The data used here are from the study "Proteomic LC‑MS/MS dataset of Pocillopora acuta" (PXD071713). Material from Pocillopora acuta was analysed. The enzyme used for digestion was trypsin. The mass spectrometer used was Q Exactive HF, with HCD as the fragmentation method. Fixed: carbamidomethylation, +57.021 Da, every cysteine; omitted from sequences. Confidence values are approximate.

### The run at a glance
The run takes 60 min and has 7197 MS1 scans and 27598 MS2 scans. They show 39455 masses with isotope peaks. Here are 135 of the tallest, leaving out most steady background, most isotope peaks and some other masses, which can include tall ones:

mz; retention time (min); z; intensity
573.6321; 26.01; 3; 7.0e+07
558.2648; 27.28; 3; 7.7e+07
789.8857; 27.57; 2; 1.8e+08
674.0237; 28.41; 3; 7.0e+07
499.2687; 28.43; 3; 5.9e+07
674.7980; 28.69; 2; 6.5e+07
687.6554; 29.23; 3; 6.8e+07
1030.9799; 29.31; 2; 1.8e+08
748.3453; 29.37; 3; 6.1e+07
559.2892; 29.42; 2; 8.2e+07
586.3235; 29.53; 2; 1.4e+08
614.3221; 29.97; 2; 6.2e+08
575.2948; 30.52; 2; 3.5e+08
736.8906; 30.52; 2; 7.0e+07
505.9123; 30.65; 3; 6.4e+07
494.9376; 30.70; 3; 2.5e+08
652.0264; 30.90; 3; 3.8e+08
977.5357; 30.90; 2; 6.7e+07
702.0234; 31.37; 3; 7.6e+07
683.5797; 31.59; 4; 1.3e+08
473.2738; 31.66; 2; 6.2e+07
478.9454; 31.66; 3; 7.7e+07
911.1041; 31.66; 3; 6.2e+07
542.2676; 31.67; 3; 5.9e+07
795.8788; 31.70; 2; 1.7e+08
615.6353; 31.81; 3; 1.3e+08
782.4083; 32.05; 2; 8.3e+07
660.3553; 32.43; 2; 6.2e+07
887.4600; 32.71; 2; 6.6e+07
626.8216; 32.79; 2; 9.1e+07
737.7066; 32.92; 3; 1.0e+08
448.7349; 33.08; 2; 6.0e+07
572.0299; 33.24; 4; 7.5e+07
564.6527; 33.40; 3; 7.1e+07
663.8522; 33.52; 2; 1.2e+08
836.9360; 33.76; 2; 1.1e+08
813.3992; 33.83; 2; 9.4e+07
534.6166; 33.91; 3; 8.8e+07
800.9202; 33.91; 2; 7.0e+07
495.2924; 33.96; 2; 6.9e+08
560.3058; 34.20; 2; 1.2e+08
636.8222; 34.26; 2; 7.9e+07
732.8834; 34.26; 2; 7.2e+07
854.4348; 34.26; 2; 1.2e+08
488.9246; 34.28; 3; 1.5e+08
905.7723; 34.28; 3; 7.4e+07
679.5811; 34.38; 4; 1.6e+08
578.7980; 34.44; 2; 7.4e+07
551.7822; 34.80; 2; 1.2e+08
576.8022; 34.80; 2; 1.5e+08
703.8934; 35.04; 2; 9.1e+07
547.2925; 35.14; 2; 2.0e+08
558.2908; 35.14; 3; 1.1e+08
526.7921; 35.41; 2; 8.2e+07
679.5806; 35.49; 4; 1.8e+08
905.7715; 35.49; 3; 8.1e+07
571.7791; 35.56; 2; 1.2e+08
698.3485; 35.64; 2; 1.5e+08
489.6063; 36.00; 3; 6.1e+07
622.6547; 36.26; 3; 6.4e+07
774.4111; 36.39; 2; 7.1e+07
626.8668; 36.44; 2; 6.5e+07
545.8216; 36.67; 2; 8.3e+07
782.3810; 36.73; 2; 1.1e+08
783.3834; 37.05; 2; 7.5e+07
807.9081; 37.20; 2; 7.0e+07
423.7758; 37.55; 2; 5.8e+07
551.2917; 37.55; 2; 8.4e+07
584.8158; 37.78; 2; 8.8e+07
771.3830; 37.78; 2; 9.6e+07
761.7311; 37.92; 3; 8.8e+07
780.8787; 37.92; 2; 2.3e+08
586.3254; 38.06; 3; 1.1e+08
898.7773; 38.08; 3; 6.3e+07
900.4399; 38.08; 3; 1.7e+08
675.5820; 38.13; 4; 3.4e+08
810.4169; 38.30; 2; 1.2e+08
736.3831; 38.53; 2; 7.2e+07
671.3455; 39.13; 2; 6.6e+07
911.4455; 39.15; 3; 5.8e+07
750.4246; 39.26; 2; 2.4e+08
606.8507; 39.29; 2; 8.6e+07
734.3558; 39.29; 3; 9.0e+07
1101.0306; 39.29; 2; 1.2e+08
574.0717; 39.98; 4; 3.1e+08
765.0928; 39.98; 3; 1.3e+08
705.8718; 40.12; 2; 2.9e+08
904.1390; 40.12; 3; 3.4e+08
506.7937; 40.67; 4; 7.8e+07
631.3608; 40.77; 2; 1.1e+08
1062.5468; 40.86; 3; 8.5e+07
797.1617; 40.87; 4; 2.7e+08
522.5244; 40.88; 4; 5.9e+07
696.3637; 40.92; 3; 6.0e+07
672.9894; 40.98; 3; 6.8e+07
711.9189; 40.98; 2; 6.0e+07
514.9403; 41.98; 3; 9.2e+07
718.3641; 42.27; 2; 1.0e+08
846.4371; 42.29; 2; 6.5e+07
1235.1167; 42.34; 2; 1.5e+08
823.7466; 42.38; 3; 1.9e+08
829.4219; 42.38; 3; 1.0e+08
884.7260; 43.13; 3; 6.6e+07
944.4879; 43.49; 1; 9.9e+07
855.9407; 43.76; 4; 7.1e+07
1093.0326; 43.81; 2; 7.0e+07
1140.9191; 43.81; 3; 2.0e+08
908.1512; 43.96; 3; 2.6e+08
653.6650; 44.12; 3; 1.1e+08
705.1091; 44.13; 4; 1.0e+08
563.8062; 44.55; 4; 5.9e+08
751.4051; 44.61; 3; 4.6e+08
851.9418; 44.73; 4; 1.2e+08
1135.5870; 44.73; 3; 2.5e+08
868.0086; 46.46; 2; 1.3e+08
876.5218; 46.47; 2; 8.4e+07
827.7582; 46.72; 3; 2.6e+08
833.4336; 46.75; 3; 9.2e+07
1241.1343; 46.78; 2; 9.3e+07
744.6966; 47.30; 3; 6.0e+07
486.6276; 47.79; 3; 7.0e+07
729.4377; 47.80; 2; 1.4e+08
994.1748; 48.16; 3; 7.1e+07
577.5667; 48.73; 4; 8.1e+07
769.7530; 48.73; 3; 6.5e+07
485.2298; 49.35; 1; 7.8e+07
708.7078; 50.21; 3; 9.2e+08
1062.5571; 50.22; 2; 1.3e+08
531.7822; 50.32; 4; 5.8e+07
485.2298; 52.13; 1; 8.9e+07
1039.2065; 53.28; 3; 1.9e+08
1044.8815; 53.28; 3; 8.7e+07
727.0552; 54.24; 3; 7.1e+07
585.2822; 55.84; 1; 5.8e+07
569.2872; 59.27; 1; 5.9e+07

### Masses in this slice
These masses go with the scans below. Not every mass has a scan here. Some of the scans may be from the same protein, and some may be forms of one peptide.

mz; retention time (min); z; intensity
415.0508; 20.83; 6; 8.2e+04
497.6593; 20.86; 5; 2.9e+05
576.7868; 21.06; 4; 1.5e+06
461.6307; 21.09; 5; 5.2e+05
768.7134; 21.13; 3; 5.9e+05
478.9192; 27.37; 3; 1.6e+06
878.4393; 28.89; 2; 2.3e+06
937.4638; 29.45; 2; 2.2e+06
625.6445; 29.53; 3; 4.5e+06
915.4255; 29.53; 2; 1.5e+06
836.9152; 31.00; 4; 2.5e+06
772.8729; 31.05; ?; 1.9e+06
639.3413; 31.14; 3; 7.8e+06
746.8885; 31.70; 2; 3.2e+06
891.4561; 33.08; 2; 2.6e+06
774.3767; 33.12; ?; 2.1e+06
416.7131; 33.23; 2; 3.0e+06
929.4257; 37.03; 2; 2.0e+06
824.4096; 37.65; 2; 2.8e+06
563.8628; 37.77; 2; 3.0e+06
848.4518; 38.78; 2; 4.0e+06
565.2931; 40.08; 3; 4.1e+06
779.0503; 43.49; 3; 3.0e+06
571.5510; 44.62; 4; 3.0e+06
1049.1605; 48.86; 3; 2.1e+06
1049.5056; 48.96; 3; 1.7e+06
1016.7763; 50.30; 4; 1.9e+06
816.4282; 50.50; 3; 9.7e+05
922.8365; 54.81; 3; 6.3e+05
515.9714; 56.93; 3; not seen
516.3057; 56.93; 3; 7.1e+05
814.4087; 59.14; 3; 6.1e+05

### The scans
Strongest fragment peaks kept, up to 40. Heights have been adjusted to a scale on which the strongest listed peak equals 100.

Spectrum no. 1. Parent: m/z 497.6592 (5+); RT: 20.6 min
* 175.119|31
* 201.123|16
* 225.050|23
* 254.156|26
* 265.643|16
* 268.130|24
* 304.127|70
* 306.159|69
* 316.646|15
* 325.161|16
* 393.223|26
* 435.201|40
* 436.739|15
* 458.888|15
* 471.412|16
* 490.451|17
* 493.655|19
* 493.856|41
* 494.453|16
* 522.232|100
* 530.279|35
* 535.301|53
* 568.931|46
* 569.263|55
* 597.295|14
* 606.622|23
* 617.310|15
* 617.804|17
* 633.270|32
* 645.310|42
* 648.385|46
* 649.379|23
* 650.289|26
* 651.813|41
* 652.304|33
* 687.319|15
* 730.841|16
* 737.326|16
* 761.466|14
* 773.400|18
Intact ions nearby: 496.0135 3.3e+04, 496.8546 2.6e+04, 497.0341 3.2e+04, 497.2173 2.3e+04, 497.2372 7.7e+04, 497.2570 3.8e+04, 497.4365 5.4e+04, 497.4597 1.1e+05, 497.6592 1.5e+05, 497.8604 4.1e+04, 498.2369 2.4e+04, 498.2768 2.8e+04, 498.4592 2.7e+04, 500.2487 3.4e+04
Peaks accounted for: {"y14+++ iso1": 569.26, "b5-NH3": 535.30, "y14+++": 568.93, "b6-NH3": 648.39, "y5": 645.31, "prec-NH3^5": 493.86, "y11++": 651.81, "y4": 530.28, "y1": 175.12, "y3": 393.22, "y15+++": 606.62, "prec-H2O^5": 493.66, "y6": 773.40, "b3-NH3": 325.16, "y4++": 265.64, "y7++": 436.74, "b7-NH3": 761.47}
Best match: QGRPILICNKGDEEVKDHAFR via the M+2 peak (prob. 80%); alternatively Q[+0.9840]GRPILICNKGDEEVKDHAFR via the M+1 peak (prob. 5%)
The extra dalton could be deamidation or an isotope peak.

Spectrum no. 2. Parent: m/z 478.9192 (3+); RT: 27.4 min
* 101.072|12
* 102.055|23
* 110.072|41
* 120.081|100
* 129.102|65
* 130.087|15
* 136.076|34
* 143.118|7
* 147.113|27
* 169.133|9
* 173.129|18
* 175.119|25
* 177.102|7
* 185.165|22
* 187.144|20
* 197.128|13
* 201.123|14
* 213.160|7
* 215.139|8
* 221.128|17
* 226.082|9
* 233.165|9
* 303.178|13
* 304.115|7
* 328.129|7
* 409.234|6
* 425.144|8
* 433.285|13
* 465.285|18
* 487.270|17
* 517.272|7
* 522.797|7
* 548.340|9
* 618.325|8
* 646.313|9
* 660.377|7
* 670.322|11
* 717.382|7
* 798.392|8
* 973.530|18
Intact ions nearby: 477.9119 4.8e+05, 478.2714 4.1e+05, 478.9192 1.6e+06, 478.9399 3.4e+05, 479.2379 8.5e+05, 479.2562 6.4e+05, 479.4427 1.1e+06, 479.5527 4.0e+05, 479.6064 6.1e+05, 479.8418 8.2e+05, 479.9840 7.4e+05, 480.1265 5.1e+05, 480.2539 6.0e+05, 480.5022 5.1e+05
Peaks accounted for: {"imm. F": 120.08, "y1": 175.12, "imm. E": 102.06, "y2": 303.18, "imm. Q": 101.07, "y5": 646.31, "b5": 618.33, "y4": 517.27}
Best match: KFNIDVAEVDQR via the M+1 peak (prob. 95%)

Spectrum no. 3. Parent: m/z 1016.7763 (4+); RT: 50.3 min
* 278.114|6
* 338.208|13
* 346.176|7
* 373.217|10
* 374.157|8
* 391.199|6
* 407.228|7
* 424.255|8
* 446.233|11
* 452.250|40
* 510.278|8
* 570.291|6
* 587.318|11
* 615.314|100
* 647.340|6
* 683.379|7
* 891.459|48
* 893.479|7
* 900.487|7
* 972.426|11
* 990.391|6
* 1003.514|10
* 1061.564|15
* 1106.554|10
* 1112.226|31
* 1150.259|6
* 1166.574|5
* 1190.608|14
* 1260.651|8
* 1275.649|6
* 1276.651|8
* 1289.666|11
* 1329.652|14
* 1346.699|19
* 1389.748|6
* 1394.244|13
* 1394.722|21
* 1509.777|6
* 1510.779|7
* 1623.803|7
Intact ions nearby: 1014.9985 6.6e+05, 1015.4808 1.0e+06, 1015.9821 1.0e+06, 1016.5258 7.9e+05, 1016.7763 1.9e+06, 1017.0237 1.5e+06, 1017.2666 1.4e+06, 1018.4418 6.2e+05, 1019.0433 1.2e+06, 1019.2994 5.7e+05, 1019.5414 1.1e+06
Peaks accounted for: {"y10-H2O++": 615.31, "y11": 1346.70, "y8": 1061.56, "y11-NH3": 1329.65, "y12 iso1": 1510.78, "y13": 1623.80, "y12": 1509.78}
Best match: AAAVIPVLDLAQRQHGWLPISAMNYVADLLEM[+15.9949]PRMR via the M+2 peak (prob. 15%); alternatively AAAVIPVLDLAQRQHGWLPISAMNYVADLLEMPRM[+15.9949]R via the M+2 peak (prob. 15%); alternatively AAAVIPVLDLAQRQ[+0.9840]HGWLPISAMNYVADLLEM[+15.9949]PRMR via the M+1 peak (prob. 10%); alternatively AAAVIPVLDLAQ[+0.9840]RQHGWLPISAMNYVADLLEM[+15.9949]PRMR via the M+1 peak (prob. 10%)

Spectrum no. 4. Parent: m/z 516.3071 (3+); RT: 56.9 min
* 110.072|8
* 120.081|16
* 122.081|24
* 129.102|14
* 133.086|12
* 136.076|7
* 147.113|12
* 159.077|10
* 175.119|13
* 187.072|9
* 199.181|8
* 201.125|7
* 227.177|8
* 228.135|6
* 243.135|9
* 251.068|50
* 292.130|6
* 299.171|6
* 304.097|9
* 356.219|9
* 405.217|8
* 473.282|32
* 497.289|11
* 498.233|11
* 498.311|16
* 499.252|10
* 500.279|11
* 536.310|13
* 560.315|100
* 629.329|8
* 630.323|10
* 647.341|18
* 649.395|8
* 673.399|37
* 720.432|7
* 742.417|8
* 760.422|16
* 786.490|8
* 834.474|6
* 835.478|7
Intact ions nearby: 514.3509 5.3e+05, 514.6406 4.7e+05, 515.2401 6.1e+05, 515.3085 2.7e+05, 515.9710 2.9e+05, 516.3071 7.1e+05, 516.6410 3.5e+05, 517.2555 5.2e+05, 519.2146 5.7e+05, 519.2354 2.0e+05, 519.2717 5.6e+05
Peaks accounted for: {"y5": 560.32, "y6": 673.40, "y4": 473.28, "b5": 647.34, "b6": 760.42, "y1": 175.12, "b4-H2O": 500.28, "b5-NH3": 630.32, "int LE": 243.14, "int ILE": 356.22, "b3": 405.22, "int IL-CO": 199.18, "b6-H2O": 742.42, "y7": 786.49, "int IL": 227.18, "b5-H2O": 629.33, "imm. Y": 136.08, "int IS": 201.13, "b2": 292.13, "int GLQ": 299.17}
Best match: QYILELLISGLQR via the M+1 peak (prob. 99%)

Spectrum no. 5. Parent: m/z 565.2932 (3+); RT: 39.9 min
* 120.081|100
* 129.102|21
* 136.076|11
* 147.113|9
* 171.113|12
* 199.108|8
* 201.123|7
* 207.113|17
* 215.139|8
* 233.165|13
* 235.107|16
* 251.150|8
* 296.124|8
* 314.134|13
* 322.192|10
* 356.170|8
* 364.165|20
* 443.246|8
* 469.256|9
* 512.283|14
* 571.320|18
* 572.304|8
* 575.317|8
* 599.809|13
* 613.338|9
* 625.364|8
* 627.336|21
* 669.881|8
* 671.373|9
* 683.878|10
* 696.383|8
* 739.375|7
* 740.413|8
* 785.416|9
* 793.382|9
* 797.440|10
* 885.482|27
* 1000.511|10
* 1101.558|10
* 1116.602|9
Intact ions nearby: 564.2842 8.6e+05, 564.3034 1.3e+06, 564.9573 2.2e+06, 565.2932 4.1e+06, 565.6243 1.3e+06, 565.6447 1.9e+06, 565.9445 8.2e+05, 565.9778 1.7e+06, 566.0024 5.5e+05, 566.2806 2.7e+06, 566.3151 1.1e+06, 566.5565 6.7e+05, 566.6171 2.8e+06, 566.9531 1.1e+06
Peaks accounted for: {"imm. F": 120.08, "y7": 885.48, "y1-H2O": 129.10, "b3-H2O": 364.17, "a2": 207.11, "b2": 235.11, "y4": 512.28, "int PTD": 314.13, "y10++": 599.81, "int PT-CO": 171.11, "imm. Y": 136.08, "y8": 1000.51, "y9": 1101.56, "y1": 147.11, "y5": 625.36, "int PTD-H2O": 296.12, "int PT": 199.11, "int IH": 251.15, "y7++": 443.25, "int PYIHLD": 739.38}
Best match: FSFIPTDPYIHLDK via the M+1 peak (prob. 99%)

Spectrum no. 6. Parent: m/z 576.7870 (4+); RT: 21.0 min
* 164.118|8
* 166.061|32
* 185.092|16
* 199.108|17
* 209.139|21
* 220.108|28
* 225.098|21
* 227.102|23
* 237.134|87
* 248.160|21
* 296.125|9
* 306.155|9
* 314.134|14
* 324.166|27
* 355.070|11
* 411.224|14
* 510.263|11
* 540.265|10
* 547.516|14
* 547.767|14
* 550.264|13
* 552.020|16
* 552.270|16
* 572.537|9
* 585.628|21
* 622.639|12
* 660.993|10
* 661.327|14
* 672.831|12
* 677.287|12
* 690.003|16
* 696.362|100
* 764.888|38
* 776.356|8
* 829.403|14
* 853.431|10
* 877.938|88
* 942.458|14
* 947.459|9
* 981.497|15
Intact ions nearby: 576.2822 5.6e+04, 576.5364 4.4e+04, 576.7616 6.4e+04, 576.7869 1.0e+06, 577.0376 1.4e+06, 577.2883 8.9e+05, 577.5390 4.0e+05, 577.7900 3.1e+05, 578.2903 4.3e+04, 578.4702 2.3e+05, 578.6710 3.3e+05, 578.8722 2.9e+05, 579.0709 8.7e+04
Peaks accounted for: {"y12++": 696.36, "y15++": 877.94, "b2": 237.13, "y13++": 764.89, "b3": 324.17, "int PE": 227.10, "a2": 209.14, "y15+++": 585.63, "y2": 248.16, "int HS": 225.10, "int PE-CO": 199.11, "y19++++": 552.02, "int SP": 185.09, "y19++++ iso1": 552.27, "y18+++": 690.00, "y16++": 942.46, "y17+++ iso1": 661.33, "int SPE": 314.13, "y3": 411.22, "b5": 550.26, "y13+++": 510.26, "y17+++": 660.99, "y7": 853.43, "y4": 540.27, "b17++": 947.46, "int SPE-H2O": 296.13, "b3-H2O": 306.16, "b7": 776.36}
Best match: VHSPEPEHPLRGDLAEEYTK (prob. 99%)

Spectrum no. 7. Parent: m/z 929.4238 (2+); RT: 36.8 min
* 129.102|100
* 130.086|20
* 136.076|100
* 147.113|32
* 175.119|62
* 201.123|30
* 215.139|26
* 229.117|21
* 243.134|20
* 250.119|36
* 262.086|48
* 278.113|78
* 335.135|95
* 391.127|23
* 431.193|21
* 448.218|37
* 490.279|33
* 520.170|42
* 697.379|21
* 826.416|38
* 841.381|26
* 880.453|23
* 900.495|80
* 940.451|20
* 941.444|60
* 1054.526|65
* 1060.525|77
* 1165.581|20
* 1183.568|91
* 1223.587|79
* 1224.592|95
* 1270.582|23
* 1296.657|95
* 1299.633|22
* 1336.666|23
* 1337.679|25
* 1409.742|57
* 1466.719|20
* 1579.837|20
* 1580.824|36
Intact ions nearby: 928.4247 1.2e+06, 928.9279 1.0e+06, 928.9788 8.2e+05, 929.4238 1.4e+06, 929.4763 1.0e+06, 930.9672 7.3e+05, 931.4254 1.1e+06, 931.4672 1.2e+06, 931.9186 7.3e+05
Peaks accounted for: {"imm. Y": 136.08, "y10 iso1": 1224.59, "y8": 900.50, "y10": 1223.59, "y9": 1060.53, "y1": 175.12, "b2": 262.09, "b4": 520.17, "y4": 490.28, "y11 iso1": 1337.68, "y11": 1336.67, "b3": 391.13}
Best match: TCEEIYCPALEAPFR via the M+2 peak (prob. 99%)

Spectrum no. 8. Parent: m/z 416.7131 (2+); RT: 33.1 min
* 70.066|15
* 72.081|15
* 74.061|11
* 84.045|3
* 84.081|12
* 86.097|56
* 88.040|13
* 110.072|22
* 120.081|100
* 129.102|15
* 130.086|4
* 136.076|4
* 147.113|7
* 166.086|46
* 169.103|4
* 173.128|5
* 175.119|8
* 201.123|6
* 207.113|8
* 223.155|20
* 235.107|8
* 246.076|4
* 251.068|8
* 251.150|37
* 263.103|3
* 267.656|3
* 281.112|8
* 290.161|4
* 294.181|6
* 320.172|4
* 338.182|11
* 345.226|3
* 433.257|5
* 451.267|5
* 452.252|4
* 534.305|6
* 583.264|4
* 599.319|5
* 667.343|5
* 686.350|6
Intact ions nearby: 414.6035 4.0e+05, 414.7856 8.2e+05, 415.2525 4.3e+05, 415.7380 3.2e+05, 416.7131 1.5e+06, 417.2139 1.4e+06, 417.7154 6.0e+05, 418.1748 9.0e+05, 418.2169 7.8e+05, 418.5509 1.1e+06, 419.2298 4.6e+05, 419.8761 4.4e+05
Peaks accounted for: {"imm. F": 120.08, "imm. L/I": 86.10, "y1": 166.09, "b2": 251.15, "imm. H": 110.07, "a2": 223.16, "imm. D": 88.04, "imm. T": 74.06, "b3": 338.18, "y2": 281.11, "b5-H2O": 534.31, "int LS": 201.12, "b4": 451.27, "b6": 667.34, "b4-H2O": 433.26, "int LS-CO": 173.13, "b3-H2O": 320.17, "b5-H2O++": 267.66, "y2-H2O": 263.10}
Best match: HLSLTDF (prob. 98%)

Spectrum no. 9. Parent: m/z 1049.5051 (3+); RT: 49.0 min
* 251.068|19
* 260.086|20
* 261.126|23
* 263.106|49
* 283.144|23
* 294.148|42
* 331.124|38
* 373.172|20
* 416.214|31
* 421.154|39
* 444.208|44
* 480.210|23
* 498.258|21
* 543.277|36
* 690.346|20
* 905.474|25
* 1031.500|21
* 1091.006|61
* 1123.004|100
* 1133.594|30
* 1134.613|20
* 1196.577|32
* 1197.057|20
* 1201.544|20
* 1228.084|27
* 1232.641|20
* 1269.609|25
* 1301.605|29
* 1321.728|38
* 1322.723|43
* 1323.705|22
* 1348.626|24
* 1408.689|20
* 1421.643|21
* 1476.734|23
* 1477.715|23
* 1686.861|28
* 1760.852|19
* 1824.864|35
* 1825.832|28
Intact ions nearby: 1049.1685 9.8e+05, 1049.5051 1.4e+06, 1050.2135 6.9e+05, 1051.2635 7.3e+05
Peaks accounted for: {"y19++": 1123.00, "y19-CH4SO++": 1091.01, "b5": 444.21, "y2": 294.15, "int PYC": 421.15, "b4": 331.12, "b6": 543.28, "y16": 1824.86, "a5": 416.21, "y22++": 1301.61, "y21++": 1228.08, "y22-CH4SO++": 1269.61, "y12": 1348.63, "y4": 480.21, "int SGDL": 373.17, "b7": 690.35, "int SGD": 260.09, "y11": 1201.54, "y16-CH4SO": 1760.85}
Best match: ASGDLVFPIPYCPELHFSEFSSALADM[+15.9949]K via the M+2 peak (prob. 90%)

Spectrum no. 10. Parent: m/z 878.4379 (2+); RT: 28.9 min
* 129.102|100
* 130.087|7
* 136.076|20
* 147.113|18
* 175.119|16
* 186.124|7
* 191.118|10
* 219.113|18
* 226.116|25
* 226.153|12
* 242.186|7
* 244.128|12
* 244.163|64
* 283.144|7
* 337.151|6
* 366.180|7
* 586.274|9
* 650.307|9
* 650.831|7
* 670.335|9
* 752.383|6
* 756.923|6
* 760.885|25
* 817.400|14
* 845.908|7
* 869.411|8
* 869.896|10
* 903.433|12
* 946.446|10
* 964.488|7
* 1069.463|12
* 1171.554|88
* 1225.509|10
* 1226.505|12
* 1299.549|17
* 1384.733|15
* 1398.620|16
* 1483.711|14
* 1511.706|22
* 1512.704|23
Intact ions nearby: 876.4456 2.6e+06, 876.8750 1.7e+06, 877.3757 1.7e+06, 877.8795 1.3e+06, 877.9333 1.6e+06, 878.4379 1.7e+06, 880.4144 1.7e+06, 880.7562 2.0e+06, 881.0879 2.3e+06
Peaks accounted for: {"y1-H2O": 129.10, "y2": 244.16, "b13 iso1": 1512.70, "b13": 1511.71, "y1": 147.11, "b11": 1299.55, "b12": 1398.62, "a13": 1483.71, "b9": 1069.46, "y1-NH3": 130.09}
Best match: GFRFESETDTEVIPK via the M+1 peak (prob. 90%)

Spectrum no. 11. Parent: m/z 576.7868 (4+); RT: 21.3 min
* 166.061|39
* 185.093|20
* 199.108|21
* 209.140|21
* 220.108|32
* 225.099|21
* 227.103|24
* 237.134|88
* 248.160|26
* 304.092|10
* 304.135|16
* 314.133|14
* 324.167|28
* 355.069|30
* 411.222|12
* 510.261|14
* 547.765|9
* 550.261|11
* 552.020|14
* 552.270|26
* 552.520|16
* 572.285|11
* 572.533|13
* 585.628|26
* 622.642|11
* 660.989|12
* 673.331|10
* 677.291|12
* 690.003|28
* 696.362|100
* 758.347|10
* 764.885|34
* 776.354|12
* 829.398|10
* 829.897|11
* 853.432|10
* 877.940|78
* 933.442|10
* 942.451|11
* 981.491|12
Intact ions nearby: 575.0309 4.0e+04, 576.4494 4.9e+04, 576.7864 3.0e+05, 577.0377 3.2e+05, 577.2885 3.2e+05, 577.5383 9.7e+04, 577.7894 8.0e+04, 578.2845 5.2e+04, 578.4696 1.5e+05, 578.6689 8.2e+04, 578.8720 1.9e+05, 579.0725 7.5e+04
Same precursor as scan 6 and at about the same time. Recurring here: scan 6's y13++, y13+++, y15++, y15+++, y16++, y17+++, y18+++ and y19++++.
Peaks accounted for: {"y12++": 696.36, "b2": 237.13, "y15++": 877.94, "y13++": 764.89, "y18+++": 690.00, "b3": 324.17, "y15+++": 585.63, "y2": 248.16, "y19++++ iso1": 552.27, "int PE": 227.10, "int HS": 225.10, "int PE-CO": 199.11, "a2": 209.14, "int SP": 185.09, "y19++++ iso2": 552.52, "y13+++": 510.26, "y19++++": 552.02, "int SPE": 314.13, "prec-NH3++++": 572.53, "b7": 776.35, "y3": 411.22, "y17+++": 660.99, "y16++": 942.45, "b5": 550.26, "prec-H2O++++": 572.29, "b7-H2O": 758.35, "y7": 853.43, "y16-H2O++": 933.44}
Best match: VHSPEPEHPLRGDLAEEYTK (prob. 99%)

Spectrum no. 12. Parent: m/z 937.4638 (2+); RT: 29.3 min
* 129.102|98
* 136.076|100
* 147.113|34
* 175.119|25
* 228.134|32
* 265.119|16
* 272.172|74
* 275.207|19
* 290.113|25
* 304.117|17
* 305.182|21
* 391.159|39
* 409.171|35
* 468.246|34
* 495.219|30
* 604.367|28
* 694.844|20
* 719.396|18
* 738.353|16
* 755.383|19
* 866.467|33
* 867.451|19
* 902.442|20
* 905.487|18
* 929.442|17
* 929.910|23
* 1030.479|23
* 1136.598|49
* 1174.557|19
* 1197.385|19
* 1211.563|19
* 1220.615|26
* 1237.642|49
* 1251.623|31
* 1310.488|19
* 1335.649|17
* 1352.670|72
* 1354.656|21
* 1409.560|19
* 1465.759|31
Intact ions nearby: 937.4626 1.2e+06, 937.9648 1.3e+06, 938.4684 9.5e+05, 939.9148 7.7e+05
Peaks accounted for: {"imm. Y": 136.08, "y1-H2O": 129.10, "y12": 1352.67, "y10": 1136.60, "y11": 1237.64, "b4-H2O": 391.16, "b4": 409.17, "y1": 147.11, "y7": 866.47, "y13": 1465.76, "y5": 604.37, "y11-NH3": 1220.62, "b3-H2O": 290.11, "y2": 275.21, "y6": 719.40, "y12-NH3": 1335.65, "int YT": 265.12}
Best match: GSYTLDTGNVFDTEVKK (prob. 99%)

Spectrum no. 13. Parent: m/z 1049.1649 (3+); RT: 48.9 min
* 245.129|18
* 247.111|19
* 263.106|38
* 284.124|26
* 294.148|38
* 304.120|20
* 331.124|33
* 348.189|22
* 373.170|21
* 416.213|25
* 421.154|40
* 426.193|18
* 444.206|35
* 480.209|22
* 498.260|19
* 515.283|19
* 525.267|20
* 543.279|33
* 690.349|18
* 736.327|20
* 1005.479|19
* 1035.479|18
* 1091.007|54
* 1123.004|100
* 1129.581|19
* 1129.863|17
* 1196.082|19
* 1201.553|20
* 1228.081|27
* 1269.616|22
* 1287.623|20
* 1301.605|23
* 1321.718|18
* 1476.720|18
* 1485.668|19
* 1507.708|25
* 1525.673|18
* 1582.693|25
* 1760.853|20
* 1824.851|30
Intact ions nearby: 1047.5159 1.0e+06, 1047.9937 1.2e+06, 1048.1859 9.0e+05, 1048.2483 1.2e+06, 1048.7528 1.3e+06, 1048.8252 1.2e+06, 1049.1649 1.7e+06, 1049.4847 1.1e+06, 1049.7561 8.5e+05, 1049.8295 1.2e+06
Peaks accounted for: {"y19++": 1123.00, "y19-CH4SO++": 1091.01, "int PYC": 421.15, "y2": 294.15, "b5": 444.21, "b6": 543.28, "b4": 331.12, "y16": 1824.85, "y21++": 1228.08, "a5": 416.21, "y22++": 1301.61, "y4": 480.21, "int SGDL": 373.17, "y11": 1201.55, "b6-H2O": 525.27, "y16-CH4SO": 1760.85, "y13": 1485.67, "a6": 515.28, "int FP": 245.13, "b7": 690.35, "b5-H2O": 426.19}
Best match: ASGDLVFPIPYCPELHFSEFSSALADM[+15.9949]K via the M+1 peak (prob. 90%)

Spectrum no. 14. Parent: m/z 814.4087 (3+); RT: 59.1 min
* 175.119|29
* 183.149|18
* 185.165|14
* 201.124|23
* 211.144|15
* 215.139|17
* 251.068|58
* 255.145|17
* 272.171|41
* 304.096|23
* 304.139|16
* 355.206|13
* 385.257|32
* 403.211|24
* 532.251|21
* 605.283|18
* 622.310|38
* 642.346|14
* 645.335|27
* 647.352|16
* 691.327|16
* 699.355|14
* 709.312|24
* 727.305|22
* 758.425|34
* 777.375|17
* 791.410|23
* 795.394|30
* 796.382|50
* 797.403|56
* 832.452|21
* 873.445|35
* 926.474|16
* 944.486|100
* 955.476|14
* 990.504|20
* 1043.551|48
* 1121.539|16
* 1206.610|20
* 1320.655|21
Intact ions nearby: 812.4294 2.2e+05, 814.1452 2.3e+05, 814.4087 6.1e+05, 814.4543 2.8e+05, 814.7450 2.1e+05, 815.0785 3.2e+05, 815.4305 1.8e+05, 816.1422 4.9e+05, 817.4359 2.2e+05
Peaks accounted for: {"y8": 944.49, "y14-H2O++": 796.38, "y9": 1043.55, "y2": 272.17, "b5": 622.31, "y7": 873.45, "y6": 758.43, "y1": 175.12, "y5": 645.34, "y3": 403.21, "int IS": 201.12, "y4": 532.25, "y11": 1320.66, "b7": 832.45, "y10": 1206.61, "b9": 990.50, "b5-NH3": 605.28, "int LP-CO": 183.15, "y2-NH3": 255.15, "y8-H2O": 926.47, "b12-NH3++": 691.33, "b10": 1121.54, "int LP": 211.14, "b17++": 955.48}
Best match: QHGWLPISAMNYVADLLEMPR (prob. 99%)

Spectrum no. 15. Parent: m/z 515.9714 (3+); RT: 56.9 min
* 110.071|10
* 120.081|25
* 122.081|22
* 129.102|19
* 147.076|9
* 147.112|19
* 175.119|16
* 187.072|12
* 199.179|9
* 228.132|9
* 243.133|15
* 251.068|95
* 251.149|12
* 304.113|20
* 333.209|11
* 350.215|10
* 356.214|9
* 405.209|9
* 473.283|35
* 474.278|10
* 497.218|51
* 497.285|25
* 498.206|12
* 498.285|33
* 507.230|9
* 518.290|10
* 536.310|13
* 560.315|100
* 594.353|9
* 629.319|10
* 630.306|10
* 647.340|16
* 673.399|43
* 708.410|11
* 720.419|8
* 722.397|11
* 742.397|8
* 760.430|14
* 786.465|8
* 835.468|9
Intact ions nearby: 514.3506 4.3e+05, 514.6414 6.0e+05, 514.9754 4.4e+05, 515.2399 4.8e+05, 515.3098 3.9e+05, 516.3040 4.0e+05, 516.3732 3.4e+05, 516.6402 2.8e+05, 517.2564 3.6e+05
Peaks accounted for: {"y5": 560.32, "y6": 673.40, "y4": 473.28, "b5": 647.34, "y1": 175.12, "b6": 760.43, "b3": 405.21}
Best match: QYILELLISGLQR (prob. 99%)

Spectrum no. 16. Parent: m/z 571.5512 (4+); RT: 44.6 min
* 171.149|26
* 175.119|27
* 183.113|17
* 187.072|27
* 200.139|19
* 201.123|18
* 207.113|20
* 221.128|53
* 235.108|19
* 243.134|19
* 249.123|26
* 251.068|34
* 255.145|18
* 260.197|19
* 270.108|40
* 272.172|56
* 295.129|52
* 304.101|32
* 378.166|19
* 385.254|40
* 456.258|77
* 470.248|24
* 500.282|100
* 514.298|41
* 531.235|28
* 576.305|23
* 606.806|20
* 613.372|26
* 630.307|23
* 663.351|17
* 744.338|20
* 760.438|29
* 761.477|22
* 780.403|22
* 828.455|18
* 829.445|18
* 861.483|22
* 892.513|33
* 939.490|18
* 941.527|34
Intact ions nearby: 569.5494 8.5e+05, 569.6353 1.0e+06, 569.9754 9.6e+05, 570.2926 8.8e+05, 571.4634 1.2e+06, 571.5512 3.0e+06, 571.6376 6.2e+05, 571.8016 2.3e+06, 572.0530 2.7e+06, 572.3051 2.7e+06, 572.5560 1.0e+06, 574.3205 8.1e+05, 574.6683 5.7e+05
Peaks accounted for: no assignments
Best match: unidentified

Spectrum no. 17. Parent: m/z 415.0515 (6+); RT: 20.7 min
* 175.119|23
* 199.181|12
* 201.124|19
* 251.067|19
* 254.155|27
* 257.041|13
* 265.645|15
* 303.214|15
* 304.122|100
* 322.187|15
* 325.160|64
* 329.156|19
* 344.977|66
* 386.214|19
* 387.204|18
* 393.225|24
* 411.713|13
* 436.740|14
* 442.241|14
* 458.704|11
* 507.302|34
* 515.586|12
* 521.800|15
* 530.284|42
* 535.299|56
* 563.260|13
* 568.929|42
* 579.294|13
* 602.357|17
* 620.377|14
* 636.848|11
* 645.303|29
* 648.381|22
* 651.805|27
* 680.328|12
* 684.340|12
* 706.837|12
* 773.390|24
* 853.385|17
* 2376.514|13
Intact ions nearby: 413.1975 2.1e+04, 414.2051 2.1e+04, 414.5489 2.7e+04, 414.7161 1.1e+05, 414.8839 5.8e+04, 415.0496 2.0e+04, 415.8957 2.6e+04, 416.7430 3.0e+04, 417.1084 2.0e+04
Peaks accounted for: {"b3-NH3": 325.16, "b5-NH3": 535.30, "y4": 530.28, "y14+++": 568.93, "y5": 645.30, "y11++": 651.81, "y3": 393.23, "y1": 175.12, "b6-NH3": 648.38, "y6++": 387.20, "y2": 322.19, "y4++": 265.65, "y7++": 436.74, "prec-NH3^6": 411.71, "y13+++": 515.59}
Best match: QGRPILICNKGDEEVKDHAFR via the M+3 peak (prob. 75%); alternatively QGRPILICN[+0.9840]KGDEEVKDHAFR via the M+2 peak (prob. 20%)
The extra dalton could be deamidation or an isotope peak.

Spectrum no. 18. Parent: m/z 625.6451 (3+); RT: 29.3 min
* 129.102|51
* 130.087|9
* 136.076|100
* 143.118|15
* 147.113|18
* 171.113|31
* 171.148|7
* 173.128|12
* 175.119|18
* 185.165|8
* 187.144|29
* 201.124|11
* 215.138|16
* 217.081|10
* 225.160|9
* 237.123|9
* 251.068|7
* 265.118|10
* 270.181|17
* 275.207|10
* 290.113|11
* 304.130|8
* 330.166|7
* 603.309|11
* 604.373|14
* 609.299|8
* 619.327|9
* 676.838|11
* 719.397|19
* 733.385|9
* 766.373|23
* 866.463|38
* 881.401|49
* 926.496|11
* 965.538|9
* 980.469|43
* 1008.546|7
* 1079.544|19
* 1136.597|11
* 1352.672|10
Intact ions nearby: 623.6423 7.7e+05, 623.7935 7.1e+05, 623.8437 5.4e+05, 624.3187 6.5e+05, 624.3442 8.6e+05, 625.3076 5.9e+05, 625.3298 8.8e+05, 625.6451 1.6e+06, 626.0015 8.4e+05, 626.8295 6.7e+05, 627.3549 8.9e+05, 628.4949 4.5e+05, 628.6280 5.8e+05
Peaks accounted for: {"imm. Y": 136.08, "y1-H2O": 129.10, "y7": 866.46, "y6": 719.40, "y1": 147.11, "y5": 604.37, "y10": 1136.60, "y12++": 676.84, "b3-H2O": 290.11, "y12": 1352.67, "y2": 275.21, "y8": 965.54, "y11++": 619.33, "y13++": 733.39, "y1-NH3": 130.09, "int TLD": 330.17}
Best match: GSYTLDTGNVFDTEVKK via the M+1 peak (prob. 99%)

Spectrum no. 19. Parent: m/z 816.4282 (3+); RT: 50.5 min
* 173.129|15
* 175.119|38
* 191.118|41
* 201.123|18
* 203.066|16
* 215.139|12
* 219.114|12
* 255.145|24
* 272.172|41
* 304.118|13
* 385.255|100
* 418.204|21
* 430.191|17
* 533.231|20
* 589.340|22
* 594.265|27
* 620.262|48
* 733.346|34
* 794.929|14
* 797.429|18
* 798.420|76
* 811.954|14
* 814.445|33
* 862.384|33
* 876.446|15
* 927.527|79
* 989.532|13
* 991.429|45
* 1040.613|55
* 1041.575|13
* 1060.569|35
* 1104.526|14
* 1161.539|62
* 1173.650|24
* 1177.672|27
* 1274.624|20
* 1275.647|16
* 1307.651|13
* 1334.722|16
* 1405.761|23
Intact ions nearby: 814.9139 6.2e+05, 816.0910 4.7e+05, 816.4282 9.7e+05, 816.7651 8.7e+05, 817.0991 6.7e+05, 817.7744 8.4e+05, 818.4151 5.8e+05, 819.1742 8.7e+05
Peaks accounted for: {"y10": 1161.54, "y5": 620.26, "y8": 991.43, "y1": 175.12, "b9": 1060.57, "y6": 733.35, "y7": 862.38, "b10": 1173.65, "y3": 418.20, "y11": 1274.62, "y4": 533.23, "b7": 876.45, "y9": 1104.53, "b8": 989.53}
Best match: YKELQDVIAILGLEELSDQDR (prob. 99%)

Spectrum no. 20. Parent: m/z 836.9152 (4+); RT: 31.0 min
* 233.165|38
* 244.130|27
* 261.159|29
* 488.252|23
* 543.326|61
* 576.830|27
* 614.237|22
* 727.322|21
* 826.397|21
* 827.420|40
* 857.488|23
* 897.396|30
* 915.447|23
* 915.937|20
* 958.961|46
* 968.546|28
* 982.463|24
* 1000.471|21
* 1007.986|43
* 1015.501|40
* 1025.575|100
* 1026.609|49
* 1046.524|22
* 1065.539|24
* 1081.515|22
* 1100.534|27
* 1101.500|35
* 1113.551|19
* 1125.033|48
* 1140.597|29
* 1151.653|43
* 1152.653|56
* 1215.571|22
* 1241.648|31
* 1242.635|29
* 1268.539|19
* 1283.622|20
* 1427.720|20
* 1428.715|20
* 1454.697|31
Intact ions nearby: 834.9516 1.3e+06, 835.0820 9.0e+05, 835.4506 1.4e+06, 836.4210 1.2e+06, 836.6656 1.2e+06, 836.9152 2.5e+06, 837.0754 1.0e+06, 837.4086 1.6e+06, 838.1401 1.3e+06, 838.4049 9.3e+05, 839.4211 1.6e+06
Peaks accounted for: {"y17++": 958.96, "y18++": 1015.50, "b11": 1101.50, "y8": 968.55, "b3": 244.13, "b5": 488.25, "y16++": 915.45}
Best match: SGVMLPANSDEIVLSSNCENSAVTVNKEHLK via the M+2 peak (prob. 55%)

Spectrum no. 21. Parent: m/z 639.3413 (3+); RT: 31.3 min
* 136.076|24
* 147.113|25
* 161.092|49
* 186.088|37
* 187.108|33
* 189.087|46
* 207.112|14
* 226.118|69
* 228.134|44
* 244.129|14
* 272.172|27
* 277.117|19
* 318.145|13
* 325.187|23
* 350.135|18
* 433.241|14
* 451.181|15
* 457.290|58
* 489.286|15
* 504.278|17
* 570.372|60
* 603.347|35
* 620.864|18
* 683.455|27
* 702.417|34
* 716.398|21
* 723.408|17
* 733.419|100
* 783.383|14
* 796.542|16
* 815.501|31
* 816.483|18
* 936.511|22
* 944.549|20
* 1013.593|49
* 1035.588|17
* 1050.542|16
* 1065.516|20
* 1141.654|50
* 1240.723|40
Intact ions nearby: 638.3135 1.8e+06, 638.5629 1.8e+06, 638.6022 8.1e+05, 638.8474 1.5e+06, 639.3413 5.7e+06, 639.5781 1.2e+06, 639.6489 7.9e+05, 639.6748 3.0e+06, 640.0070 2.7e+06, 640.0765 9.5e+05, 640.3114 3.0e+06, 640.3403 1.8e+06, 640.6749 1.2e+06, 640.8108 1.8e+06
Peaks accounted for: {"y13++": 733.42, "int PQ": 226.12, "y5": 570.37, "y4": 457.29, "y10": 1141.65, "y9": 1013.59, "a2": 161.09, "b2": 189.09, "int QV": 228.13, "y11": 1240.72, "int QG": 186.09, "y2": 272.17, "y6": 683.46, "int PQV": 325.19, "int SFD": 350.14, "y11++": 620.86, "y7": 796.54, "b4": 451.18, "b3-H2O": 318.15}
Best match: TSFDPQVQGCLIIGKPR (prob. 99%)

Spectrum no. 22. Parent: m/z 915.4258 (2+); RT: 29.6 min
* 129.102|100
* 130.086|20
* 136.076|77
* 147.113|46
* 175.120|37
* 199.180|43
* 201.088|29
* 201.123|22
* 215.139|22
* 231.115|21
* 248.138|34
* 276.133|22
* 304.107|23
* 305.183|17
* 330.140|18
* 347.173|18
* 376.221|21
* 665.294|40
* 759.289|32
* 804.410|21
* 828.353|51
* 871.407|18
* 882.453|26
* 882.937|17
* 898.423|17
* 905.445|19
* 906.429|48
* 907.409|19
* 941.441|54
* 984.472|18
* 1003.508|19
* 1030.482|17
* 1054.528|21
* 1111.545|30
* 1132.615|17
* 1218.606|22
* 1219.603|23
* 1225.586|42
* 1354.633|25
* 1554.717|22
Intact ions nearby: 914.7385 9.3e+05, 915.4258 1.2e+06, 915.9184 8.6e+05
Peaks accounted for: {"y1-H2O": 129.10, "imm. Y": 136.08, "y8": 941.44, "y7": 828.35, "prec-H2O++": 906.43, "y1": 147.11, "y11": 1225.59, "y6": 665.29, "a2": 248.14, "b7-NH3": 759.29, "y10": 1111.55, "int AE": 201.09, "y12": 1354.63, "y14": 1554.72, "b2": 276.13, "y2-NH3": 201.12, "y4": 376.22, "y9": 1054.53, "y1-NH3": 130.09, "b3-NH3": 330.14, "b3": 347.17, "b9-H2O": 984.47, "y3": 305.18}
Best match: QFAEENGLLYCEASAK (prob. 99%)

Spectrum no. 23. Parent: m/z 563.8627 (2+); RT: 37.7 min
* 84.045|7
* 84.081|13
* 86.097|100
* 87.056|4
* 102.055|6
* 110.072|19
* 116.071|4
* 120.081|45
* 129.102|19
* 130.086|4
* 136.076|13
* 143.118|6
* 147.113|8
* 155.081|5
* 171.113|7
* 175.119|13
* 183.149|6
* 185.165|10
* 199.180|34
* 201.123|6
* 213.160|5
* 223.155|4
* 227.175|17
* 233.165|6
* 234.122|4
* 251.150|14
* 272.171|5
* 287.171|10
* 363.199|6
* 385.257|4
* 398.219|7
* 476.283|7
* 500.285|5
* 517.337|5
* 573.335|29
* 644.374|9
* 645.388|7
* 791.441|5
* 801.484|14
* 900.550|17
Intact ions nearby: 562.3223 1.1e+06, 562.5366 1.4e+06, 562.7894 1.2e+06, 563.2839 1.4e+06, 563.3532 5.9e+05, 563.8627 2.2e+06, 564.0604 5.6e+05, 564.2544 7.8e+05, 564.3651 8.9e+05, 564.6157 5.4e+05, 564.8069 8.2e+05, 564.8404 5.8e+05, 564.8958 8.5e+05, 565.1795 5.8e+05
Peaks accounted for: {"imm. L/I": 86.10, "a2": 199.18, "y1-H2O": 129.10, "b2": 227.18, "y9": 900.55, "y8": 801.48, "imm. K-NH3": 84.08, "int IV-CO": 185.17, "y1": 147.11, "imm. Q-NH3": 84.05, "y6": 645.39, "int GL": 171.11, "int GL-CO": 143.12, "int LS": 201.12, "int IV": 213.16, "y5": 517.34, "y1-NH3": 130.09}
Best match: LIVGVQGLLSK (prob. 99%)

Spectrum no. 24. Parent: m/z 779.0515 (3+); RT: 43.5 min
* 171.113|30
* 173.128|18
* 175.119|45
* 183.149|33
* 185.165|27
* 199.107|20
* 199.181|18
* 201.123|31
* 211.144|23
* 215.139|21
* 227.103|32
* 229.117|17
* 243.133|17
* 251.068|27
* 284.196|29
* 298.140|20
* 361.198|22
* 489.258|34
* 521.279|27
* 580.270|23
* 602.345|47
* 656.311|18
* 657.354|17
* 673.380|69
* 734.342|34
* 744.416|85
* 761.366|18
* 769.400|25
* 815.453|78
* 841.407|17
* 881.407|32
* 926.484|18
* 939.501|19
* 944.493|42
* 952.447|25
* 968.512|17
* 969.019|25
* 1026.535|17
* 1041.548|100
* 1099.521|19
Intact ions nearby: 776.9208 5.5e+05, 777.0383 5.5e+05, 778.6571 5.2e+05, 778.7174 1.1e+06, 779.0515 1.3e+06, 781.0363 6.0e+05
Peaks accounted for: {"y9": 1041.55, "y6": 744.42, "y7": 815.45, "y5": 673.38, "y4": 602.35, "y1": 175.12, "y8": 944.49, "y3": 489.26, "int PE": 227.10, "int GL": 171.11, "int GLL": 284.20, "y9++": 521.28, "y2": 361.20, "int PEA": 298.14, "int PE-CO": 199.11, "y8-H2O": 926.48, "b7": 657.35}
Best match: SSQGLLAFGTTDDPEAAALQWR via the M+1 peak (prob. 90%)

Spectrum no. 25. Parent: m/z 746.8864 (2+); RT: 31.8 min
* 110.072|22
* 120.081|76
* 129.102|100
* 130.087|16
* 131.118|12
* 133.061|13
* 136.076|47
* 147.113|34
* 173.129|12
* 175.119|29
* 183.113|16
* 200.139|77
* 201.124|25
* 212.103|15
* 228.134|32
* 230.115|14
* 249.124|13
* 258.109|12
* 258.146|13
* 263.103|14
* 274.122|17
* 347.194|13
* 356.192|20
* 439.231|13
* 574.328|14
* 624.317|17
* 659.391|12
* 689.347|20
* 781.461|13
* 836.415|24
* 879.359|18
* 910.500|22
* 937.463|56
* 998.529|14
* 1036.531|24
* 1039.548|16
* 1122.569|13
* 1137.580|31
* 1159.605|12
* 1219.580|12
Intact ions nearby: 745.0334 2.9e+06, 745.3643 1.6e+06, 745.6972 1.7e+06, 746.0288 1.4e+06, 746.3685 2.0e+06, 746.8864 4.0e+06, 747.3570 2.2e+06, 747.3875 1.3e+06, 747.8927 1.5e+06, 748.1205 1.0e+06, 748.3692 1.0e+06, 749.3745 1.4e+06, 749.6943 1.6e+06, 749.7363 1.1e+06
Peaks accounted for: {"y1-H2O": 129.10, "a2": 200.14, "imm. F": 120.08, "y8": 937.46, "y1": 147.11, "b2": 228.13, "y10": 1137.58, "int TV": 201.12, "y7": 836.42, "y9": 1036.53, "b3": 356.19, "y6": 689.35, "y11-H2O++": 624.32, "y1-NH3": 130.09, "int TV-H2O": 183.11, "int QT-H2O": 212.10, "int FD": 263.10, "int QT": 230.12, "b4-H2O": 439.23, "y2-H2O": 258.15, "int TF": 249.12, "y3": 347.19, "int TV-CO": 173.13}
Best match: NLQTVTFDNLAEK (prob. 99%)

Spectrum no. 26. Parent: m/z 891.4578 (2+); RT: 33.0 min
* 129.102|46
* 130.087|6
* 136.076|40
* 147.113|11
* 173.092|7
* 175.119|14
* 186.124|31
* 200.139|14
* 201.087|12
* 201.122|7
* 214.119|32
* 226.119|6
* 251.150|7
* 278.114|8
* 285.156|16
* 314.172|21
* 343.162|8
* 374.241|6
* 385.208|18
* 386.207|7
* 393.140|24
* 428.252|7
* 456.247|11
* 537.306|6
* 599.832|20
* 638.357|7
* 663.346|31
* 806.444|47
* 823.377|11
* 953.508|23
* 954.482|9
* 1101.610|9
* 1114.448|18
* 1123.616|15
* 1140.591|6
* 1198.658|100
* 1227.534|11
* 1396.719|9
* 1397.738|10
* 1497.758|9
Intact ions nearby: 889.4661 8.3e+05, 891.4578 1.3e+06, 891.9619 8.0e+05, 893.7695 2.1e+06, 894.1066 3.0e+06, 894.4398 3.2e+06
Peaks accounted for: {"y7": 806.44, "y1-H2O": 129.10, "imm. Y": 136.08, "b2": 214.12, "a2": 186.12, "y8": 953.51, "b3": 285.16, "y10": 1123.62, "y1": 147.11, "y13": 1396.72, "y14": 1497.76, "y5": 638.36, "b4": 386.21, "y4": 537.31, "y1-NH3": 130.09, "y3": 374.24}
Best match: NVATGSEGLFPATYVQK (prob. 99%)

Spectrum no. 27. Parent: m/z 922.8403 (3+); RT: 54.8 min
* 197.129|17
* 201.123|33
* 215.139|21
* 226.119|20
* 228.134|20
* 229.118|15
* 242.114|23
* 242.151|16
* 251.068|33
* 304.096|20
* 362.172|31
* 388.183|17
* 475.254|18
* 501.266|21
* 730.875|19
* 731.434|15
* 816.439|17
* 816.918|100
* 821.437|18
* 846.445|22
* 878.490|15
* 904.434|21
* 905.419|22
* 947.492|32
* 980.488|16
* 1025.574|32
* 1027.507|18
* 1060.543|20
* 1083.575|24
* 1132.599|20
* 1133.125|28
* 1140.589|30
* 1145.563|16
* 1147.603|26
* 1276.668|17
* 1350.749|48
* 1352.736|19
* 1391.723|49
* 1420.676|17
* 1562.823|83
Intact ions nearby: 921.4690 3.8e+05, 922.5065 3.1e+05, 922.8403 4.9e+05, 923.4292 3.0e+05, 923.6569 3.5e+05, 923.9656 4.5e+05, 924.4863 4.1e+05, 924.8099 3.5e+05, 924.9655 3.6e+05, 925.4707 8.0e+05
Peaks accounted for: {"y14": 1562.82, "y12": 1350.75, "b2": 201.12, "y9": 1025.57, "int FVD": 362.17, "y10": 1140.59, "b5": 501.27, "y20++": 1132.60, "int FVDL": 475.25, "int SSNV": 388.18, "int GIA": 242.15, "y7": 731.43}
Best match: LSSNVVFVDLKPDPIDFFGIATITR via the M+2 peak (prob. 90%)

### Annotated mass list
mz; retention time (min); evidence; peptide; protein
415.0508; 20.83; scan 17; QGRPILICNKGDEEVKDHAFR via the M+3 peak (uncertain); glutamine--fructose-6-phosphate transaminase (isomerizing) (A0A3M6TFP6)
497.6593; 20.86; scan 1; QGRPILICNKGDEEVKDHAFR via the M+2 peak (uncertain); glutamine--fructose-6-phosphate transaminase (isomerizing) (A0A3M6TFP6)
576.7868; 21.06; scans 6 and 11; VHSPEPEHPLRGDLAEEYTK; E2 ubiquitin-conjugating enzyme (A0A3M6TAW9)
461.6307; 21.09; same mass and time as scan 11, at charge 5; VHSPEPEHPLRGDLAEEYTK; E2 ubiquitin-conjugating enzyme (A0A3M6TAW9)
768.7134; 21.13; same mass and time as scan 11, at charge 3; VHSPEPEHPLRGDLAEEYTK; E2 ubiquitin-conjugating enzyme (A0A3M6TAW9)
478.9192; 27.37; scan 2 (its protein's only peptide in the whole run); KFNIDVAEVDQR via the M+1 peak; t-SNARE coiled-coil homology domain-containing protein (A0AAU9VWP2) (rests on one peptide)
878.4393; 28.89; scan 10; GFRFESETDTEVIPK via the M+1 peak; glutamine--fructose-6-phosphate transaminase (isomerizing) (A0A3M6TFP6)
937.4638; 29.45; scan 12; GSYTLDTGNVFDTEVKK; Uncharacterized protein (A0AAU9WL43)
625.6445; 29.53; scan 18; GSYTLDTGNVFDTEVKK via the M+1 peak; Uncharacterized protein (A0AAU9WL43)
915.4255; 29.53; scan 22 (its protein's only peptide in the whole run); QFAEENGLLYCEASAK; Ras-related protein Rab-14 (A0A3M6UJ53) (rests on one peptide)
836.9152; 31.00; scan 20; SGVMLPANSDEIVLSSNCENSAVTVNKEHLK via the M+2 peak (uncertain); Uncharacterized protein (A0AAU9WL43), if the peptide is right
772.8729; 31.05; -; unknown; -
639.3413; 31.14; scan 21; TSFDPQVQGCLIIGKPR; Cytosol aminopeptidase domain-containing protein (A0A3M6USL0)
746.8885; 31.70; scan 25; NLQTVTFDNLAEK; Cytosol aminopeptidase domain-containing protein (A0A3M6USL0)
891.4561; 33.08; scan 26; NVATGSEGLFPATYVQK; Growth factor receptor-bound protein 2 (A0A3M6TA81)
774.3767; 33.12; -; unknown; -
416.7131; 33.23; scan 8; HLSLTDF; Large ribosomal subunit protein eL14 (A0A3M6UCV9)
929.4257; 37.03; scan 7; TCEEIYCPALEAPFR via the M+2 peak; Uncharacterized protein (A0AAU9WL43)
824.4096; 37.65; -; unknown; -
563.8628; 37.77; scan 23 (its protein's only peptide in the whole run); LIVGVQGLLSK; Golgi SNAP receptor complex member 2 (A0A3M6V006) (rests on one peptide)
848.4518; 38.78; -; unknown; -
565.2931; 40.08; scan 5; FSFIPTDPYIHLDK via the M+1 peak; Uncharacterized protein (A0AAU9WL43)
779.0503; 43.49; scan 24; SSQGLLAFGTTDDPEAAALQWR via the M+1 peak; Uncharacterized protein (A0A3M6U8J9)
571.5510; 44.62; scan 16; unknown; -
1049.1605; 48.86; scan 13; ASGDLVFPIPYCPELHFSEFSSALADM[+15.9949]K via the M+1 peak; Cytosol aminopeptidase domain-containing protein (A0A3M6USL0)
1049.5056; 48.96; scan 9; ASGDLVFPIPYCPELHFSEFSSALADM[+15.9949]K via the M+2 peak; Cytosol aminopeptidase domain-containing protein (A0A3M6USL0)
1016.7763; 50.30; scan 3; AAAVIPVLDLAQRQHGWLPISAMNYVADLLEM[+15.9949]PRMR via the M+2 peak (only a guess); Cytosol aminopeptidase domain-containing protein (A0A3M6USL0), if the peptide is right
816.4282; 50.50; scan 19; YKELQDVIAILGLEELSDQDR; ATP synthase subunit beta (A0A3M6T4N5)
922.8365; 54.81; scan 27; LSSNVVFVDLKPDPIDFFGIATITR via the M+2 peak; Uncharacterized protein (A0AAU9WL43)
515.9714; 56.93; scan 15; QYILELLISGLQR; glutamine--fructose-6-phosphate transaminase (isomerizing) (A0A3M6TFP6)
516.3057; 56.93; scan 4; QYILELLISGLQR via the M+1 peak; glutamine--fructose-6-phosphate transaminase (isomerizing) (A0A3M6TFP6)
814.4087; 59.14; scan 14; QHGWLPISAMNYVADLLEMPR; Cytosol aminopeptidase domain-containing protein (A0A3M6USL0)

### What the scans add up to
- Scans 1, 4, 10, 15 and 17: 3 peptides of glutamine--fructose-6-phosphate transaminase (isomerizing) (pdam_00016544, A0A3M6TFP6, Pocillopora damicornis). These scans cover residues 75-87, 189-203 and 669-689 of its 737 residues.
- Scans 5, 7, 12, 18 and 27: 4 peptides of Uncharacterized protein (PMEA_00007631, A0AAU9WL43, Pocillopora meandrina). These scans cover residues 331-347, 792-816, 1440-1453 and 1792-1806 of its 2394 residues. Scan 20 may belong here too.
- Scans 9, 13, 14, 21 and 25: 4 peptides of Cytosol aminopeptidase domain-containing protein (pdam_00002430, A0A3M6USL0, Pocillopora damicornis). These scans cover residues 13-42, 344-371 and 488-508 of its 648 residues. Scan 3 may belong here too.